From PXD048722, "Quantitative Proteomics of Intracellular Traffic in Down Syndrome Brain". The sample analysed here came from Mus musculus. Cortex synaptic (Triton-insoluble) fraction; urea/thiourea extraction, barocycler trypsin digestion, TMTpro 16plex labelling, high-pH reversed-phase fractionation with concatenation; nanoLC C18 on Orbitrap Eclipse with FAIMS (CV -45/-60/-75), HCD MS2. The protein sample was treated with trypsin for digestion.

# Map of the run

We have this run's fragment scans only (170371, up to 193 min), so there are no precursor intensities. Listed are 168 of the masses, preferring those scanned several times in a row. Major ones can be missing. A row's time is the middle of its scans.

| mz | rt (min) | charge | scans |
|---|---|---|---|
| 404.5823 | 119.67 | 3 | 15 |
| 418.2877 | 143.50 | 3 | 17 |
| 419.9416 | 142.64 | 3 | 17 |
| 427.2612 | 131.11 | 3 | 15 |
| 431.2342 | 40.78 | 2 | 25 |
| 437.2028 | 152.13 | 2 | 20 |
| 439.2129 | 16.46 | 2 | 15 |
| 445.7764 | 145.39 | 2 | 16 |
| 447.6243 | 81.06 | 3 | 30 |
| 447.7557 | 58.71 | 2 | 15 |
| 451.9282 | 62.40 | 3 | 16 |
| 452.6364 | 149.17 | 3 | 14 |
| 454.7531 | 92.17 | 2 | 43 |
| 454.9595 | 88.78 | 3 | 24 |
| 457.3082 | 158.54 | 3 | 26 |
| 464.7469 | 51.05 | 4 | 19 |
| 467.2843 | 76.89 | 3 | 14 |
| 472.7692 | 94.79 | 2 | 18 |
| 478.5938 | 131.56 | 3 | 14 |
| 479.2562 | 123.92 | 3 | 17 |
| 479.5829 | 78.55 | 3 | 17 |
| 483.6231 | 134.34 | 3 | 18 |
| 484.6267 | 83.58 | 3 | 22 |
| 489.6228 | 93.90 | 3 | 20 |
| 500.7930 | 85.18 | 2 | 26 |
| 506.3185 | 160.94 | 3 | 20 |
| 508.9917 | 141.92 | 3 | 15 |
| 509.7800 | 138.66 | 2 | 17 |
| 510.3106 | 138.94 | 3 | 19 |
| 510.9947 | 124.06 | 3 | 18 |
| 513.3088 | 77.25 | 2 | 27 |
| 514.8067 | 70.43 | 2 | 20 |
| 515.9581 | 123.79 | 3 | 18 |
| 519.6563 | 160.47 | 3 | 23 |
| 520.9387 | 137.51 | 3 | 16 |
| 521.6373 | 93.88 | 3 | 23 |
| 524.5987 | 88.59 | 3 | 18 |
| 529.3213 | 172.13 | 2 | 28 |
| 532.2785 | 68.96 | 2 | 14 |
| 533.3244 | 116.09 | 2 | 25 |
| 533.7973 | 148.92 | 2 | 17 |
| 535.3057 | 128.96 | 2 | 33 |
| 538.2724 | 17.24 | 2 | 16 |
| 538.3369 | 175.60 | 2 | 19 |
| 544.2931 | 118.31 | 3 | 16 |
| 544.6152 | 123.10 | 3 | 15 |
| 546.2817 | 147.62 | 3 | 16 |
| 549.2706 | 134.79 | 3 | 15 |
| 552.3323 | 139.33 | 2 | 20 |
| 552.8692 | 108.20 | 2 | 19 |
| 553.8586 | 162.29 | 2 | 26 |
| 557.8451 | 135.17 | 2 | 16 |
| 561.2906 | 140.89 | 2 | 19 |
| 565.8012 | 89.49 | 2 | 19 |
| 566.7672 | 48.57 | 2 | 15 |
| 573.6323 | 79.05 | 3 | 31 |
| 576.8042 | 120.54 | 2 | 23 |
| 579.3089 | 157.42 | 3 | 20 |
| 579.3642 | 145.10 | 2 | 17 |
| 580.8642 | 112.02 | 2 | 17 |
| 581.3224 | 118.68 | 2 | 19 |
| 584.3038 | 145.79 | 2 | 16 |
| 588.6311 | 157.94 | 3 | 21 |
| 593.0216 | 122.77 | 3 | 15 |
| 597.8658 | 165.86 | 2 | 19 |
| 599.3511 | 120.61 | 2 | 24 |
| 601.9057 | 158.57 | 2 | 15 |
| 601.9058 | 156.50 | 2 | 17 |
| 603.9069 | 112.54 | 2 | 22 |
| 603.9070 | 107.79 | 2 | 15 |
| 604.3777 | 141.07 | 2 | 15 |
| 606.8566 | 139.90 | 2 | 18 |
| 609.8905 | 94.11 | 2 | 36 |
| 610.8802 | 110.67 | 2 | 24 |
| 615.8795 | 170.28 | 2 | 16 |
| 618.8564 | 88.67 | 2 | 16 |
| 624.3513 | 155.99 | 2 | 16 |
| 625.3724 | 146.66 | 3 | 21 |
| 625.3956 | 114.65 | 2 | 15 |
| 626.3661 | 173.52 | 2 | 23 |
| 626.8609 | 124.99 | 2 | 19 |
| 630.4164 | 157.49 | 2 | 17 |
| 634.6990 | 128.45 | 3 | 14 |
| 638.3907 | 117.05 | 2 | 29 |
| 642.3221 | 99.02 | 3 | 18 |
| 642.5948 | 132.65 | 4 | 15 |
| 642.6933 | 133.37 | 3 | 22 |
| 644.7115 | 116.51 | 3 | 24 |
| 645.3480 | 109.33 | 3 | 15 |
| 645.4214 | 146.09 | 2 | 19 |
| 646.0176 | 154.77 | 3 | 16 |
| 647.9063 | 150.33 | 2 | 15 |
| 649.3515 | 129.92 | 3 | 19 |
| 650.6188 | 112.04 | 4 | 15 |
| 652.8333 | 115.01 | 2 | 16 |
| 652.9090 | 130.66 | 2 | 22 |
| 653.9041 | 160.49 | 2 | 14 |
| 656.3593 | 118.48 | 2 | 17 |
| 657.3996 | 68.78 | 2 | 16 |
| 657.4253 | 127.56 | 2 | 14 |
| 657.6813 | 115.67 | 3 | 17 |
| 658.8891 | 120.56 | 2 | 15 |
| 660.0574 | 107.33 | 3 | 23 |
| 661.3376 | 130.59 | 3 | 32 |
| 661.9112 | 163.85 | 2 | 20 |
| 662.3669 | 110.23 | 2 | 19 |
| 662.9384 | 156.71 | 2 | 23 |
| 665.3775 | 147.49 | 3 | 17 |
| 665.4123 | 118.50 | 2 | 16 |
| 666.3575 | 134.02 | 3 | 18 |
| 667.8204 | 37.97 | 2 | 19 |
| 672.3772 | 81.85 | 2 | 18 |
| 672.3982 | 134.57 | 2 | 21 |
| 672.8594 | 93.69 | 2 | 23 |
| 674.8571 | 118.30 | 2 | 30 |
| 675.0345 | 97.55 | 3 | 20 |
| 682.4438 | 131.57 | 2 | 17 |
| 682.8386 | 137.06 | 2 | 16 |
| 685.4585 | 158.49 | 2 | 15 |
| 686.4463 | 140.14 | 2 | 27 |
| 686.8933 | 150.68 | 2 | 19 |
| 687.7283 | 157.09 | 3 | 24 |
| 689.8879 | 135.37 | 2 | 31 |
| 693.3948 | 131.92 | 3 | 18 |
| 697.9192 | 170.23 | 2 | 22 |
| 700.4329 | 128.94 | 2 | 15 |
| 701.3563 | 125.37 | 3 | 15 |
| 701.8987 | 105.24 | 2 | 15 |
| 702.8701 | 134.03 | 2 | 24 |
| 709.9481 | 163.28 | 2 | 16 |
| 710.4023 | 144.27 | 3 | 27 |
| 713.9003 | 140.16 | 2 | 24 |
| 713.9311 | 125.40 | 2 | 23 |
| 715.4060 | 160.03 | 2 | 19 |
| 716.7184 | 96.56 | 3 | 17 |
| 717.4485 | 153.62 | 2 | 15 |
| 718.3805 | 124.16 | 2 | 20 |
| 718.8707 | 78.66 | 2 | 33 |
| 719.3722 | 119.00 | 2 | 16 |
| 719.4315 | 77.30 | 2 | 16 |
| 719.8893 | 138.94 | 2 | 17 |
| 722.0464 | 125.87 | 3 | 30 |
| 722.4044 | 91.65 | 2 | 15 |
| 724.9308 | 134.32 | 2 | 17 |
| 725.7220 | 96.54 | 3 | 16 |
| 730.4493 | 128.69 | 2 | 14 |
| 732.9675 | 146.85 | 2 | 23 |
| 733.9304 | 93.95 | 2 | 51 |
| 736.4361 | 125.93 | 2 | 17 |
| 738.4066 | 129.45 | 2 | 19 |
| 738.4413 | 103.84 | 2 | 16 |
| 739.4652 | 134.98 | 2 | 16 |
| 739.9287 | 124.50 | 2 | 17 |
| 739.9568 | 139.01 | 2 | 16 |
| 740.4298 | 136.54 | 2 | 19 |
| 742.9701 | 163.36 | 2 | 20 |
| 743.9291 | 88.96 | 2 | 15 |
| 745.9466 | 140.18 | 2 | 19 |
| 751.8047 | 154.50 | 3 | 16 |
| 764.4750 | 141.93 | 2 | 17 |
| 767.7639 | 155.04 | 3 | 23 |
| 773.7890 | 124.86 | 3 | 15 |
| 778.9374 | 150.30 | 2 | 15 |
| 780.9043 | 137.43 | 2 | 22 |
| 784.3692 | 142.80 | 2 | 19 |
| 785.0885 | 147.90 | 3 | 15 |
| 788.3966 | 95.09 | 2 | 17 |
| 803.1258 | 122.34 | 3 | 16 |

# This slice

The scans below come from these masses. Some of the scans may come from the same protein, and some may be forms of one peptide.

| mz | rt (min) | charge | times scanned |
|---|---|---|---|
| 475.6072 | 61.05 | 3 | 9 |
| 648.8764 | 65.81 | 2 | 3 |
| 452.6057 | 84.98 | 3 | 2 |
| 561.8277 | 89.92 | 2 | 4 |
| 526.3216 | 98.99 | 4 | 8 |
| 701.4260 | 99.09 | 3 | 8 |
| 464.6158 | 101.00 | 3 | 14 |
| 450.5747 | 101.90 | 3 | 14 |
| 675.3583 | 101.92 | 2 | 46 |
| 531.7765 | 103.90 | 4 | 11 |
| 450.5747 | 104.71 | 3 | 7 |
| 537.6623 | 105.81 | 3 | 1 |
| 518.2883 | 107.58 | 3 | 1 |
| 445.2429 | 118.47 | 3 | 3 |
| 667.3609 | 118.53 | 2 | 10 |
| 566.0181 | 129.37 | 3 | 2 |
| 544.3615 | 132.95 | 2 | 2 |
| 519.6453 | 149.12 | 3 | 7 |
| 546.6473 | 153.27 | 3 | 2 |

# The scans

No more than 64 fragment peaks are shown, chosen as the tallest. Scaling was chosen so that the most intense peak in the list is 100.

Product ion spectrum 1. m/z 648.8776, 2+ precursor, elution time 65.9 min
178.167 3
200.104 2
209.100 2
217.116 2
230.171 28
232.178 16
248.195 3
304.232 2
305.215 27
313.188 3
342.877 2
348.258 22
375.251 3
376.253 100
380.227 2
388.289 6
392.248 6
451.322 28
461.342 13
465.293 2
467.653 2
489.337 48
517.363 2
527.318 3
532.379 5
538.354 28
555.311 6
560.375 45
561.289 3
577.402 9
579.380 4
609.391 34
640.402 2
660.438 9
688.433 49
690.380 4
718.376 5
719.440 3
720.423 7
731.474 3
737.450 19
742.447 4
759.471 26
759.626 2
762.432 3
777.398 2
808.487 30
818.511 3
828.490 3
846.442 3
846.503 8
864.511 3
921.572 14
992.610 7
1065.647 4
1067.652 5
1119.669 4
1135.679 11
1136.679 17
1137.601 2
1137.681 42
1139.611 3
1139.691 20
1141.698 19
Ranking: none found

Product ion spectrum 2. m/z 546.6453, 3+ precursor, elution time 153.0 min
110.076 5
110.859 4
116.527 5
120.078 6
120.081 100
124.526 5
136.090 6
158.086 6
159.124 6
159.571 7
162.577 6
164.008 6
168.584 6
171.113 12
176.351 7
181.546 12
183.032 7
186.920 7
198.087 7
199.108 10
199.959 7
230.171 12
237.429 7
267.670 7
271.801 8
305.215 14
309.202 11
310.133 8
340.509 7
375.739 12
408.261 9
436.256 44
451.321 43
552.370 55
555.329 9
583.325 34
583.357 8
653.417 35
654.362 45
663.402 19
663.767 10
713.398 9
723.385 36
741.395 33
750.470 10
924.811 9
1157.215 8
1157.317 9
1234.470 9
Ranking:
  [+304.2071]-MFASFPTTK[+304.2071] (confidence 99%)
From: Hemoglobin subunit alpha (Hba, P01942) (or a close relative)
Identified fragments:
120.081: Imm-F
171.113: PT-CO internal
199.108: PT internal
305.215: cleaved tag
375.739: y4++
408.261: a1+
436.256: b1+
451.321: y1+
552.370: y2+
555.329: a2+
583.325: b2+
653.417: y3+
654.362: b3+
713.398: a4+
723.385: b4-H2O+
741.395: b4+
750.470: y4+

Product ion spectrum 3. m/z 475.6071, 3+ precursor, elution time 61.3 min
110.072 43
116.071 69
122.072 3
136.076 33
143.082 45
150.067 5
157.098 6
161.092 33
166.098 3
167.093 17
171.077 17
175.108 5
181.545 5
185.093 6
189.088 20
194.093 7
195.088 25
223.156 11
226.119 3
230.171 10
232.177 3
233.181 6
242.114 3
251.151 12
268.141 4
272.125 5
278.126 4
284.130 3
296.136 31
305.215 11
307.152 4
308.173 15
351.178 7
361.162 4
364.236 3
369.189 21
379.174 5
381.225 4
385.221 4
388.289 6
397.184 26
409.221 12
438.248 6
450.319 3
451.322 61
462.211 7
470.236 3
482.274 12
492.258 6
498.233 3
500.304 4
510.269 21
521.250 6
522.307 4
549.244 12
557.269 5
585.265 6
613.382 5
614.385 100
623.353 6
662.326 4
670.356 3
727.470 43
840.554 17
Ranking: no peptide assigned

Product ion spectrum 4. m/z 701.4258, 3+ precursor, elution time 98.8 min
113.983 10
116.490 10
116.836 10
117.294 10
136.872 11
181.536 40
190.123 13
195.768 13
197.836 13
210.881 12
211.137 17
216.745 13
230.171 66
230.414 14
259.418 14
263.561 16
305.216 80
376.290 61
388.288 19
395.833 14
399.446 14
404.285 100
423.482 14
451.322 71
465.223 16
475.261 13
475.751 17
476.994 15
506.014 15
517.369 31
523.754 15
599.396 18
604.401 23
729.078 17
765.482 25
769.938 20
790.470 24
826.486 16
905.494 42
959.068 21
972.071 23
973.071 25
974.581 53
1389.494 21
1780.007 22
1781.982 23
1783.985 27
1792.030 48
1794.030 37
Ranking:
  [+304.2071]-VLSGEDK[+304.2071]SNIK[+304.2071] (confidence 99%)
From: Hemoglobin subunit alpha (Hba, P01942) (or a close relative)
Identified fragments:
305.216: cleaved tag
376.290: a1+
404.285: b1+
451.322: y1+
517.369: b2+
599.396: y5++
604.401: b3+
765.482: y4+
769.938: b9++
790.470: b5+
826.486: b10++
905.494: b6+

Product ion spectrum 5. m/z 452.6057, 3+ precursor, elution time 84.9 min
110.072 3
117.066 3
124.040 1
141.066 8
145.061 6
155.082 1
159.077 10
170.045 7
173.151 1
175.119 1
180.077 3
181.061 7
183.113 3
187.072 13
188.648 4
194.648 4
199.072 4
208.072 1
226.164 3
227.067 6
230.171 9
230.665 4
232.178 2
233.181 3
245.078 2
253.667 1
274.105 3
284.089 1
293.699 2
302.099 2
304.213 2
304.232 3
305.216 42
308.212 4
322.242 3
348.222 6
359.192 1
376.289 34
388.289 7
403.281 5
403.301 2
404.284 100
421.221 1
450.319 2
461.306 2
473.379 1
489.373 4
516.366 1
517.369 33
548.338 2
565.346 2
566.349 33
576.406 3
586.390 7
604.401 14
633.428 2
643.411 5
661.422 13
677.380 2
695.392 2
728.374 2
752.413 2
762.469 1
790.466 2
Relative to scan 4, the neutral mass is about 746.46 Da lighter. Shared peaks include scan 4's b1+, b2+, b3+ and b5+. Moved by the same mass, divided by the ion's charge: scan 4's y5++ to 226.164 (y1++ here).
Ranking:
  [+304.2071]-VLSGEDK[+304.2071] (confidence 99%)
From: Hemoglobin subunit alpha (Hba, P01942) (or a close relative)
Identified fragments:
117.066: SG-CO internal
145.061: SG internal
159.077: GE-CO internal
187.072: GE internal
226.164: y1++
227.067: ED-H2O internal
245.078: ED internal
274.105: SGE internal
284.089: GED-H2O internal
302.099: GED internal
305.216: cleaved tag
376.289: a1+
404.284: b1+
489.373: a2+
517.369: b2+
548.338: y2-H2O+
566.349: y2+
576.406: a3+
586.390: b3-H2O+
604.401: b3+
633.428: a4+
643.411: b4-H2O+
661.422: b4+
677.380: y3-H2O+
695.392: y3+
752.413: y4+
762.469: a5+
790.466: b5+

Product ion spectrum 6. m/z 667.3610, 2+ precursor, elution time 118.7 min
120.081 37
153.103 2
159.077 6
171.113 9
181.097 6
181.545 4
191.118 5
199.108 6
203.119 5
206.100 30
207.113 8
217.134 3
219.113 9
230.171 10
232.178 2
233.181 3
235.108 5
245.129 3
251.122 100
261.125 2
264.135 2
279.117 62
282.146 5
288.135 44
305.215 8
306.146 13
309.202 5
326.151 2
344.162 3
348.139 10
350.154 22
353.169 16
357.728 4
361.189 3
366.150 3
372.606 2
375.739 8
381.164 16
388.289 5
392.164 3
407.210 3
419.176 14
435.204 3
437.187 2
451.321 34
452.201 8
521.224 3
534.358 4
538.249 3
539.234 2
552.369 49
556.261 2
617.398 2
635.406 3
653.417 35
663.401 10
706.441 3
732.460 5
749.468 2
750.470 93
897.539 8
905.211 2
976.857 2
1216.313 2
Compared with scan 2, this peptide measures about 304.21 Da lighter. The peaks in common include scan 2's y1+, y2+, y3+, y4+ and y4++. Moved by the same mass: scan 2's b2+ to 279.117, b3+ to 350.154, b4+ to 437.187.
Ranking:
  MFASFPTTK[+304.2071] (confidence 99%)
From: Hemoglobin subunit alpha (Hba, P01942) (or a close relative)
Identified fragments:
120.081: Imm-F
159.077: AS internal
171.113: PT-CO internal
181.097: PT-H2O internal
191.118: FA-CO internal
199.108: PT internal
207.113: SF-CO internal
217.134: FP-CO internal
219.113: FA internal
235.108: SF internal
245.129: FP internal
251.122: a2+
279.117: b2+
288.135: FAS-H2O internal
305.215: cleaved tag
306.146: FAS internal
350.154: b3+
375.739: y4++
419.176: b4-H2O+
437.187: b4+
451.321: y1+
534.358: y2-H2O+
552.369: y2+
635.406: y3-H2O+
653.417: y3+
732.460: y4-H2O+
750.470: y4+
897.539: y5+

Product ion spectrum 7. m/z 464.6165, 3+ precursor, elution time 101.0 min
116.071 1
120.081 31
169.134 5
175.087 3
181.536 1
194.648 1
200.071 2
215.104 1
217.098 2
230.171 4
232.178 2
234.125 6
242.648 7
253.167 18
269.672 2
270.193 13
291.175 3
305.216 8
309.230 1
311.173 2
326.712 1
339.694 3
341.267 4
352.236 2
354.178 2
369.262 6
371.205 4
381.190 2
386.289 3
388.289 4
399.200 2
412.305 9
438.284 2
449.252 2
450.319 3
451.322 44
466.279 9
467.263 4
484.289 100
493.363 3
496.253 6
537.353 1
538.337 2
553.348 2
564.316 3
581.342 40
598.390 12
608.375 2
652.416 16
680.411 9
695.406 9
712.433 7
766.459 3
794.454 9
Ranking:
  LRVDPVNFK[+304.2071] (confidence 99%)
From: Hemoglobin subunit alpha (Hba, P01942) (or a close relative)
Identified fragments:
120.081: Imm-F
215.104: VD internal
242.648: b4++
253.167: b2-NH3+
270.193: b2+
291.175: b5++
305.216: cleaved tag
311.173: PVN internal
341.267: a3+
352.236: b3-NH3+
369.262: b3+
371.205: RVD internal
451.322: y1+
466.279: b4-H2O+
467.263: b4-NH3+
484.289: b4+
553.348: a5+
564.316: b5-NH3+
581.342: b5+
598.390: y2+
652.416: a6+
680.411: b6+
695.406: y3-NH3+
712.433: y3+
766.459: a7+
794.454: b7+

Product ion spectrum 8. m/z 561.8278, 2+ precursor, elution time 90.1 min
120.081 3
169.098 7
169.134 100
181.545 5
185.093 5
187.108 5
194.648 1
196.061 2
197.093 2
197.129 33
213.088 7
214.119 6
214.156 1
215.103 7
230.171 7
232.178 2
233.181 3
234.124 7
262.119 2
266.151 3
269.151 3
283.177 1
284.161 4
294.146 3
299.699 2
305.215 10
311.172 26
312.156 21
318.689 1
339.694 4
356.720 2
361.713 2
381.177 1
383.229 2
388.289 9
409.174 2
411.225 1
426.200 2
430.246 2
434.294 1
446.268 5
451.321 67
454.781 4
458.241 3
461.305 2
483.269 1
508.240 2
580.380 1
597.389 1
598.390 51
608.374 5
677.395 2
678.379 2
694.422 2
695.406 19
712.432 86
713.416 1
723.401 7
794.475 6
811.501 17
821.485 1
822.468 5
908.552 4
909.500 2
Compared with scan 7, this peptide measures about 269.19 Da lighter. Shared peaks include scan 7's y1+, y2+ and y3+. Shifted by that mass: that scan's b4+ to 215.103 (b2+ here), b5+ to 312.156 (b3+ here), b6+ to 411.225 (b4+ here).
Ranking:
  VDPVNFK[+304.2071] (confidence 98%)
From: Hemoglobin subunit alpha (Hba, P01942) (or a close relative)
Identified fragments:
120.081: Imm-F
169.134: PV-CO internal
185.093: DP-CO internal
187.108: a2+
197.093: b2-H2O+
197.129: PV internal
213.088: DP internal
214.119: VN internal
215.103: b2+
234.124: NF-CO internal
262.119: NF internal
284.161: a3+
294.146: b3-H2O+
305.215: cleaved tag
311.172: PVN internal
312.156: b3+
383.229: a4+
411.225: b4+
426.200: DPVN internal
434.294: y1-NH3+
446.268: y5-NH3++
451.321: y1+
454.781: y5++
458.241: PVNF internal
508.240: b5-NH3+
580.380: y2-H2O+
598.390: y2+
694.422: y3-H2O+
695.406: y3-NH3+
712.432: y3+
794.475: y4-NH3+
811.501: y4+
908.552: y5+

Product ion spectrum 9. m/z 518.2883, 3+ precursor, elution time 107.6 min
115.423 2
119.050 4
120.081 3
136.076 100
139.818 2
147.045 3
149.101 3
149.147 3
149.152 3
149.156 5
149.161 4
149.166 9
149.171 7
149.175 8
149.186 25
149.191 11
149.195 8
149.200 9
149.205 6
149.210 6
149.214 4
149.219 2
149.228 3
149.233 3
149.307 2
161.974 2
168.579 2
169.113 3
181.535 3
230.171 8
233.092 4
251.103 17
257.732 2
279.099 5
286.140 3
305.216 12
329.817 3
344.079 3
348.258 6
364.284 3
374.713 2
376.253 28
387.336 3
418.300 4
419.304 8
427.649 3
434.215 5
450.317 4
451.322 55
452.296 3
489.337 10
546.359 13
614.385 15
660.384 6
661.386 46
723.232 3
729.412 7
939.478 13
Ranking:
  [+304.2071]-ALGDYDYK[+304.2071] (confidence 99%)
From: Protein phosphatase 1B (Ppm1b, P36993)
Identified fragments:
136.076: Imm-Y
251.103: DY-CO internal
279.099: DY internal
286.140: LGD internal
305.216: cleaved tag
348.258: a1+
376.253: b1+
451.322: y1+
489.337: b2+
546.359: b3+
614.385: y2+
661.386: b4+
729.412: y3+
939.478: b6+

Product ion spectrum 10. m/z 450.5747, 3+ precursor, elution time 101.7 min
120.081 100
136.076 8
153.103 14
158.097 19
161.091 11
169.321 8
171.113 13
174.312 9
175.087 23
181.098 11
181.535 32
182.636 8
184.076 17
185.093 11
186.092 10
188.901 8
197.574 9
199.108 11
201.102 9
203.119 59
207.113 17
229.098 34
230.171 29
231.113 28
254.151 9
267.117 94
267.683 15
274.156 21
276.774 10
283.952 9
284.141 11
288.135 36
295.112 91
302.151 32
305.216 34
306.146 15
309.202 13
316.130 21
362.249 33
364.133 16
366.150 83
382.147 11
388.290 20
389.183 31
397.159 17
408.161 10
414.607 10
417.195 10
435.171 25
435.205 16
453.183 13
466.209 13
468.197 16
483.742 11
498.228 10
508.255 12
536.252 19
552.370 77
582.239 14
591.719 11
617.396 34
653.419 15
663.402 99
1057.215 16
Relative to scan 6, the neutral mass is about 15.99 Da heavier. Recurring here: scan 6's y2+ and y3+. Moved by the same mass: scan 6's b2+ to 295.112, b3+ to 366.150, b4+ to 453.183.
Ranking:
  M[+15.9949]FASFPTTK[+304.2071] (confidence 99%)
From: Hemoglobin subunit alpha (Hba, P01942) (or a close relative)
Identified fragments:
120.081: Imm-F
231.113: b2-CH4SO+
267.117: a2+
267.683: y2-H2O++
288.135: FAS-H2O internal
295.112: b2+
302.151: b3-CH4SO+
305.216: cleaved tag
306.146: FAS internal
366.150: b3+
389.183: b4-CH4SO+
435.171: b4-H2O+
453.183: b4+
536.252: b5-CH4SO+
552.370: y2+
582.239: b5-H2O+
653.419: y3+

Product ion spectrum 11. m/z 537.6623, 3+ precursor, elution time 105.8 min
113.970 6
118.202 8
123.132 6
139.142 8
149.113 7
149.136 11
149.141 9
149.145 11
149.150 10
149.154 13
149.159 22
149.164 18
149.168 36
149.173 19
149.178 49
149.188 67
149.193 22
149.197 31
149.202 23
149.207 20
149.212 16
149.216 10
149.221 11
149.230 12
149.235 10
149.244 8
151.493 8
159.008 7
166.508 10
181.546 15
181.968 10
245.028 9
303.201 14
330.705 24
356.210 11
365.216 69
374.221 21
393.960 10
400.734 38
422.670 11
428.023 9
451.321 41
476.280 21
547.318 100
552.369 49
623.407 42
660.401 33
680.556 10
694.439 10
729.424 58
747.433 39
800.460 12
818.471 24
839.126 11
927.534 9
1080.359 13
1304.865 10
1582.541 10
Ranking:
  [+304.2071]-GGGALSAVAATK[+304.2071] (confidence 99%)
From: Signal recognition particle subunit SRP54 (Srp54, P14576)
Identified fragments:
303.201: y3-H2O++
451.321: y1+
476.280: b3+
547.318: b4+
552.369: y2+
623.407: y3+
660.401: b5+
694.439: y4+
729.424: b6-H2O+
747.433: b6+
800.460: b7-H2O+
818.471: b7+

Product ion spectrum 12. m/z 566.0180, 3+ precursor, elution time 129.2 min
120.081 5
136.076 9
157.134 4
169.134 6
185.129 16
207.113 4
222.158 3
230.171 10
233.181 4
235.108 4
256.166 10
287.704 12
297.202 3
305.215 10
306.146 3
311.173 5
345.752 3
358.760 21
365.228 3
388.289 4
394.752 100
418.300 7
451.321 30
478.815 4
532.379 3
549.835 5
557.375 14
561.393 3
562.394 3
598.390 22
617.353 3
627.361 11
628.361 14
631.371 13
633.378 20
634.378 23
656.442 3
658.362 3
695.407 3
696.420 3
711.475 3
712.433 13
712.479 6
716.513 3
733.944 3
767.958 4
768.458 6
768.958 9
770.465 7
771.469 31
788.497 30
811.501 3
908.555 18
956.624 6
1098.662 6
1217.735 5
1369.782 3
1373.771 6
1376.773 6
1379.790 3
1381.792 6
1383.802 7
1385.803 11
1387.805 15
Relative to scan 7, this peptide measures about 304.20 Da heavier. Recurring here: that scan's y1+, y2+ and y3+. Moved by the same mass, divided by the ion's charge: that scan's b4+ to 788.497, b4++ to 394.752, b7+ to 1098.662.
Ranking:
  [+304.2071]-LRVDPVNFK[+304.2071] (confidence 99%)
From: Hemoglobin subunit alpha (Hba, P01942) (or a close relative)
Identified fragments:
120.081: Imm-F
287.704: b2++
305.215: cleaved tag
311.173: PVN internal
394.752: b4++
418.300: b1+
451.321: y1+
549.835: b7++
557.375: b2-NH3+
598.390: y2+
631.371: y8-NH3++
656.442: b3-NH3+
695.407: y3-NH3+
712.433: y3+
771.469: b4-NH3+
788.497: b4+
811.501: y4+
908.555: y5+
1098.662: b7+

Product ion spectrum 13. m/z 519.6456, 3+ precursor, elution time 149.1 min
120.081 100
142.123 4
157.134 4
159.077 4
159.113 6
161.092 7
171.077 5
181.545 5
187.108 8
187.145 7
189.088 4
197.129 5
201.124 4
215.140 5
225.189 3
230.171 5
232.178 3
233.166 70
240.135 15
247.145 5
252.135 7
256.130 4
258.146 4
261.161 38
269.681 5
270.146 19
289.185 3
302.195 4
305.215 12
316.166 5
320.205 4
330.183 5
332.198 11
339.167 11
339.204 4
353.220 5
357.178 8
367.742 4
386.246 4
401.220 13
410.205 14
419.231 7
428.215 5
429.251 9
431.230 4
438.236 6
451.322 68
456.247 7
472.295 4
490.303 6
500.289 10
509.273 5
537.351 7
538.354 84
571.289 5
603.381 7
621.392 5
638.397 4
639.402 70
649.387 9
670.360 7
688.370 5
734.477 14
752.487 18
Ranking:
  FLASVSTVLTSK[+304.2071] (confidence 50%)
  FIASVSTVLTSK[+304.2071] (confidence 50%)
Leucine and isoleucine cannot be told apart here.
From: Hemoglobin subunit alpha (Hba, P01942) (or a close relative)
Identified fragments, taking the likeliest candidate:
120.081: Imm-F
159.077: AS internal
159.113: SV-CO internal
161.092: ST-CO internal
171.077: ST-H2O internal
187.108: SV internal
187.145: LT-CO internal
189.088: ST internal
197.129: LT-H2O internal
201.124: TV internal
215.140: LT internal
233.166: a2+
240.135: ASV-H2O internal
258.146: ASV internal
261.161: b2+
269.681: y2++
305.215: cleaved tag
320.205: y3++
332.198: b3+
367.742: y4-H2O++
401.220: b4-H2O+
419.231: b4+
451.322: y1+
500.289: b5-H2O+
538.354: y2+
621.392: y3-H2O+
639.402: y3+
688.370: b7-H2O+
734.477: y4-H2O+
752.487: y4+

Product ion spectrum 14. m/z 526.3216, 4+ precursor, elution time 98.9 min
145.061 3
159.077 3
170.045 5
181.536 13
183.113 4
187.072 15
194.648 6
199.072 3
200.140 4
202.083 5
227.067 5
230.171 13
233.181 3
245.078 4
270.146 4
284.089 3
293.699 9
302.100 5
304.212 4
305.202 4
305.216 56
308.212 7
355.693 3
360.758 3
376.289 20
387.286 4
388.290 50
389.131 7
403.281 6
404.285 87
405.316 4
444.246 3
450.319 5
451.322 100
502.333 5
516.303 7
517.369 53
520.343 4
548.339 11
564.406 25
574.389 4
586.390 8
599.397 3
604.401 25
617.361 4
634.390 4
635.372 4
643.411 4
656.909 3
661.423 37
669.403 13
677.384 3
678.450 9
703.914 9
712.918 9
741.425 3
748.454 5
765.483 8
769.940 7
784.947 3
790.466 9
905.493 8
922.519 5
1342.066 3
The same neutral mass as scan 4, in a different charge state and at about the same time. The peaks in common include that scan's b2+, b3+, b5+, b6+, b9++, y1+, y4+ and y5++.
Ranking:
  [+304.2071]-VLSGEDK[+304.2071]SNIK[+304.2071] (confidence 99%)
From: Hemoglobin subunit alpha (Hba, P01942) (or a close relative)
Identified fragments:
145.061: SG internal
159.077: GE-CO internal
187.072: GE internal
202.083: SN internal
227.067: ED-H2O internal
245.078: ED internal
284.089: GED-H2O internal
302.100: GED internal
305.216: cleaved tag
376.289: a1+
389.131: SGED internal
404.285: b1+
451.322: y1+
502.333: K[+304.2071]S-H2O internal
517.369: b2+
520.343: K[+304.2071]S internal
548.339: DK[+304.2071] internal
564.406: y2+
586.390: b3-H2O+
599.397: y5++
604.401: b3+
617.361: DK[+304.2071]S-H2O internal
634.390: K[+304.2071]SN internal
635.372: DK[+304.2071]S internal
643.411: b4-H2O+
656.909: y6++
661.423: b4+
669.403: b7++
677.384: EDK[+304.2071] internal
678.450: y3+
703.914: b8-H2O++
712.918: b8++
741.425: y8-NH3++
748.454: y4-NH3+
765.483: y4+
769.940: b9++
784.947: y9-NH3++
790.466: b5+
905.493: b6+

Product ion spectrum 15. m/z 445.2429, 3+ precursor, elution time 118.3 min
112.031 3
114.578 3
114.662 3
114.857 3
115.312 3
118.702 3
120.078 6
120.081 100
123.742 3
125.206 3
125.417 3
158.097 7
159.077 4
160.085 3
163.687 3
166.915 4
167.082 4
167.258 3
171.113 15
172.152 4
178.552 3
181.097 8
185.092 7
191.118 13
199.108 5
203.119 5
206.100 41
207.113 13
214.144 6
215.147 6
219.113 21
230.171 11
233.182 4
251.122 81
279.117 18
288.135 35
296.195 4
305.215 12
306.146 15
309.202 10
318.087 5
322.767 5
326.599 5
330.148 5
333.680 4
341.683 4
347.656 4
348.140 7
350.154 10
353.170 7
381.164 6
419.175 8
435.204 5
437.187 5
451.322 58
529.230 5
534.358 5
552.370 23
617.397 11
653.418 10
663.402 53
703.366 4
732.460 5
The same neutral mass as scan 6, in a different charge state and at about the same time. Shared peaks include scan 6's b2+, b3+, b4+, y1+, y2+ and y3+.
Ranking:
  MFASFPTTK[+304.2071] (confidence 99%)
From: Hemoglobin subunit alpha (Hba, P01942) (or a close relative)
Identified fragments:
120.081: Imm-F
159.077: AS internal
171.113: PT-CO internal
181.097: PT-H2O internal
191.118: FA-CO internal
199.108: PT internal
219.113: FA internal
251.122: a2+
279.117: b2+
288.135: FAS-H2O internal
305.215: cleaved tag
306.146: FAS internal
350.154: b3+
419.175: b4-H2O+
437.187: b4+
451.322: y1+
534.358: y2-H2O+
552.370: y2+
653.418: y3+
732.460: y4-H2O+

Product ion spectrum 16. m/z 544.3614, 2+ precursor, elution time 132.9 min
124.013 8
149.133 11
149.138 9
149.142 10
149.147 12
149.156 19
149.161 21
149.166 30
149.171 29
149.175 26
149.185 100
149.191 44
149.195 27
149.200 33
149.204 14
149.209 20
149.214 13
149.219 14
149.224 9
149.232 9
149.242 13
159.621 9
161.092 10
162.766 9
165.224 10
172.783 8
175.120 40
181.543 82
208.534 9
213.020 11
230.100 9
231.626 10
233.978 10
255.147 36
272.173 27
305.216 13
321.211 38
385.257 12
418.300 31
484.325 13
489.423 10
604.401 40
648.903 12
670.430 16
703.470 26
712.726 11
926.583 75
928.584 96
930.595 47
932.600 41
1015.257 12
Ranking:
  [+304.2071]-IVSVLPR (confidence 60%)
From: Coiled-coil domain-containing protein 93 (Ccdc93, Q7TQK5), if the peptide is right
Identified fragments:
175.120: y1+
255.147: y2-NH3+
272.173: y2+
305.216: cleaved tag
385.257: y3+
418.300: b1+
484.325: y4+
604.401: b3+
670.430: y6+
703.470: b4+

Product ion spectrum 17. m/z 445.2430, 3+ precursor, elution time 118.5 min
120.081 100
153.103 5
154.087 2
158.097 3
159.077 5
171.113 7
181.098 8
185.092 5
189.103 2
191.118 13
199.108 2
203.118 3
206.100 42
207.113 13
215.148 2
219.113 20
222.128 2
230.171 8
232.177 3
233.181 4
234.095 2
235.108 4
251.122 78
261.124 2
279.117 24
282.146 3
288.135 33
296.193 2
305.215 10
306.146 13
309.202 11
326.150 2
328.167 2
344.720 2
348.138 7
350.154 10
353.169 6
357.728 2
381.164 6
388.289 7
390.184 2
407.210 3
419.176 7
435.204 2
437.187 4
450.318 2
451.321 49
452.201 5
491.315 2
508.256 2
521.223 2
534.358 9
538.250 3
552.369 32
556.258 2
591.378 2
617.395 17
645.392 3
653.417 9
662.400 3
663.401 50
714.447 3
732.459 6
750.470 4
The same neutral mass as scan 6, in a different charge state and at about the same time. Shared peaks include that scan's b2+, b3+, b4+, y1+, y2+, y3+ and y4+.
Ranking:
  MFASFPTTK[+304.2071] (confidence 99%)
From: Hemoglobin subunit alpha (Hba, P01942) (or a close relative)
Identified fragments:
120.081: Imm-F
159.077: AS internal
171.113: PT-CO internal
181.098: PT-H2O internal
191.118: FA-CO internal
199.108: PT internal
207.113: SF-CO internal
219.113: FA internal
235.108: SF internal
251.122: a2+
279.117: b2+
288.135: FAS-H2O internal
305.215: cleaved tag
306.146: FAS internal
350.154: b3+
419.176: b4-H2O+
437.187: b4+
451.321: y1+
534.358: y2-H2O+
552.369: y2+
653.417: y3+
732.459: y4-H2O+
750.470: y4+

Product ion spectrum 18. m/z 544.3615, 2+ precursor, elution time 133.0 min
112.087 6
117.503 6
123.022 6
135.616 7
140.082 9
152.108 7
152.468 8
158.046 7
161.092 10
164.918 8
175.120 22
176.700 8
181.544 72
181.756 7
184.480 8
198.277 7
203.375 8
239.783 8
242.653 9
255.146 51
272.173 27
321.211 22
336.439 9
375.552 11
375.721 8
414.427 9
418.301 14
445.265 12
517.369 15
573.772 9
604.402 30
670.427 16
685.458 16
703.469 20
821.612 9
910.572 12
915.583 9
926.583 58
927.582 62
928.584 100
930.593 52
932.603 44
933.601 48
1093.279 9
Ranking:
  [+304.2071]-IVSVLPR (confidence 85%)
From: Coiled-coil domain-containing protein 93 (Ccdc93, Q7TQK5)
Identified fragments:
112.087: Imm-R-NH3
175.120: y1+
255.146: y2-NH3+
272.173: y2+
418.301: b1+
517.369: b2+
604.402: b3+
670.427: y6+
685.458: b4-H2O+
703.469: b4+

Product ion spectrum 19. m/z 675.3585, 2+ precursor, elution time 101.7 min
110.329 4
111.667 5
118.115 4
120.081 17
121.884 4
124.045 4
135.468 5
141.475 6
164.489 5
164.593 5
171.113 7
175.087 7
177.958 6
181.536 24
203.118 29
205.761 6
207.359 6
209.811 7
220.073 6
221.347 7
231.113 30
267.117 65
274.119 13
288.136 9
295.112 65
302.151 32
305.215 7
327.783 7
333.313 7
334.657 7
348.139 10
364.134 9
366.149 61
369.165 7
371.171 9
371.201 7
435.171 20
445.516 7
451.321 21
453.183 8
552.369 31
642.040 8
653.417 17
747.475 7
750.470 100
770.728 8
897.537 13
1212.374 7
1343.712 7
Same neutral mass as scan 10, at another charge and at about the same time. Shared peaks include scan 10's b2+, b3+, b4+, y2+ and y3+.
Ranking:
  M[+15.9949]FASFPTTK[+304.2071] (confidence 99%)
From: Hemoglobin subunit alpha (Hba, P01942) (or a close relative)
Identified fragments:
120.081: Imm-F
231.113: b2-CH4SO+
267.117: a2+
295.112: b2+
302.151: b3-CH4SO+
305.215: cleaved tag
348.139: b3-H2O+
366.149: b3+
435.171: b4-H2O+
451.321: y1+
453.183: b4+
552.369: y2+
653.417: y3+
750.470: y4+
897.537: y5+

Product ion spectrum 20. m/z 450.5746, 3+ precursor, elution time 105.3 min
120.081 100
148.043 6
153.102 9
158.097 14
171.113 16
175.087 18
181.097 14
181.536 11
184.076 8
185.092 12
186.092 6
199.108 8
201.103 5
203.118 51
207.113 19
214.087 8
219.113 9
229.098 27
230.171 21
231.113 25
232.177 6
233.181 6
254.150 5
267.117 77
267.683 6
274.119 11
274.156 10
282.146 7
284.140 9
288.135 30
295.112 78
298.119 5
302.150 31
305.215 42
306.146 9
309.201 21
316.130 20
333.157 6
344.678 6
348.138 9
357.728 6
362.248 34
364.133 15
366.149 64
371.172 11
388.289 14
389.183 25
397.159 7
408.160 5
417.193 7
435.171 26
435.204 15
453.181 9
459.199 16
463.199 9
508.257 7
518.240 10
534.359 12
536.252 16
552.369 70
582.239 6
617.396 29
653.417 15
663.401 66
Same precursor as scan 10, but 4 min later. The peaks in common include scan 10's b2+, b3+, b4+, y2+ and y3+.
Ranking:
  M[+15.9949]FASFPTTK[+304.2071] (confidence 99%)
From: Hemoglobin subunit alpha (Hba, P01942) (or a close relative)
Identified fragments:
120.081: Imm-F
231.113: b2-CH4SO+
267.117: a2+
267.683: y2-H2O++
288.135: FAS-H2O internal
295.112: b2+
302.150: b3-CH4SO+
305.215: cleaved tag
306.146: FAS internal
348.138: b3-H2O+
366.149: b3+
389.183: b4-CH4SO+
435.171: b4-H2O+
453.181: b4+
534.359: y2-H2O+
536.252: b5-CH4SO+
552.369: y2+
582.239: b5-H2O+
653.417: y3+

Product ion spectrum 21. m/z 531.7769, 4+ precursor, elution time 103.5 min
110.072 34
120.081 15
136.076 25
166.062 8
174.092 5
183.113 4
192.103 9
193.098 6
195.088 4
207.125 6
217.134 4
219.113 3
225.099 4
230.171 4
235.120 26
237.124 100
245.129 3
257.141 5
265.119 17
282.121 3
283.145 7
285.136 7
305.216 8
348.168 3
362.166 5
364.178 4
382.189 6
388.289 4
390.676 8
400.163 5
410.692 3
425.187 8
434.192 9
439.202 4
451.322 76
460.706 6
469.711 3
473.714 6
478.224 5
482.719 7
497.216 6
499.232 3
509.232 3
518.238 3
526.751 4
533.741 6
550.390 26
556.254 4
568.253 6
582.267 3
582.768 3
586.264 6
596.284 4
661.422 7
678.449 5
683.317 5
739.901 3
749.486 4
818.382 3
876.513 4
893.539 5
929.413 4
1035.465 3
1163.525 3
Ranking:
  TYFPHFDVSHGSAQVK[+304.2071] (confidence 99%)
From: Hemoglobin subunit alpha (Hba, P01942) (or a close relative)
Identified fragments:
110.072: Imm-H
120.081: Imm-F
136.076: Imm-Y
195.088: HG internal
207.125: PH-CO internal
217.134: FP-CO internal
225.099: SH internal
235.120: PH internal
237.124: a2+
245.129: FP internal
257.141: HF-CO internal
265.119: b2+
282.121: SHG internal
285.136: HF internal
305.216: cleaved tag
382.189: FPH internal
400.163: HFD internal
451.322: y1+
497.216: PHFD internal
499.232: HFDV internal
550.390: y2+
596.284: PHFDV internal
661.422: y3-NH3+
678.449: y3+
683.317: PHFDVS internal
739.901: y11++
749.486: y4+
876.513: y6-NH3+
893.539: y6+

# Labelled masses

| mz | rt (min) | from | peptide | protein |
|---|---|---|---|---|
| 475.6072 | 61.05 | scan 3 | no label | - |
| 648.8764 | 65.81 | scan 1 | no label | - |
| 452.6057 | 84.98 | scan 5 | [+304.2071]-VLSGEDK[+304.2071] | Hba (or a close relative) |
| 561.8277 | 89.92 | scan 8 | VDPVNFK[+304.2071] | Hba (or a close relative) |
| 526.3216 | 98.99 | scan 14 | [+304.2071]-VLSGEDK[+304.2071]SNIK[+304.2071] | Hba (or a close relative) |
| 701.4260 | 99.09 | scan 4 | [+304.2071]-VLSGEDK[+304.2071]SNIK[+304.2071] | Hba (or a close relative) |
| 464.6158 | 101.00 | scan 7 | LRVDPVNFK[+304.2071] | Hba (or a close relative) |
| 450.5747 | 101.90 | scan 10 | M[+15.9949]FASFPTTK[+304.2071] | Hba (or a close relative) |
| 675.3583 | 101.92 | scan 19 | M[+15.9949]FASFPTTK[+304.2071] | Hba (or a close relative) |
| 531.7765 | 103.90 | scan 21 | TYFPHFDVSHGSAQVK[+304.2071] | Hba (or a close relative) |
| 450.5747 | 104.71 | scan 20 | M[+15.9949]FASFPTTK[+304.2071] | Hba (or a close relative) |
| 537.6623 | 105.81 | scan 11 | [+304.2071]-GGGALSAVAATK[+304.2071] | Srp54 |
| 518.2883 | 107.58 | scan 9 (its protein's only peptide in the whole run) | [+304.2071]-ALGDYDYK[+304.2071] | Ppm1b (rests on one peptide) |
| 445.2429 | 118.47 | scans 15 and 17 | MFASFPTTK[+304.2071] | Hba (or a close relative) |
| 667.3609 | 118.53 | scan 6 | MFASFPTTK[+304.2071] | Hba (or a close relative) |
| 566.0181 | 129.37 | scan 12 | [+304.2071]-LRVDPVNFK[+304.2071] | Hba (or a close relative) |
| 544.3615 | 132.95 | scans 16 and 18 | [+304.2071]-IVSVLPR | Ccdc93 |
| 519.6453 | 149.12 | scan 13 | FLASVSTVLTSK[+304.2071] (I or L uncertain) | Hba (or a close relative) |
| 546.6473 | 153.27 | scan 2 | [+304.2071]-MFASFPTTK[+304.2071] | Hba (or a close relative) |

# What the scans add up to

- Scans 2, 4, 5, 6, 7, 8, 10, 12, 13, 14, 15, 17, 19, 20 and 21: 7 peptides of Hemoglobin subunit alpha (Hba, P01942). These scans cover residues 2-12, 33-57, 92-100 and 129-140 of its 142 residues. 2 of the peptides could also come from a close relative.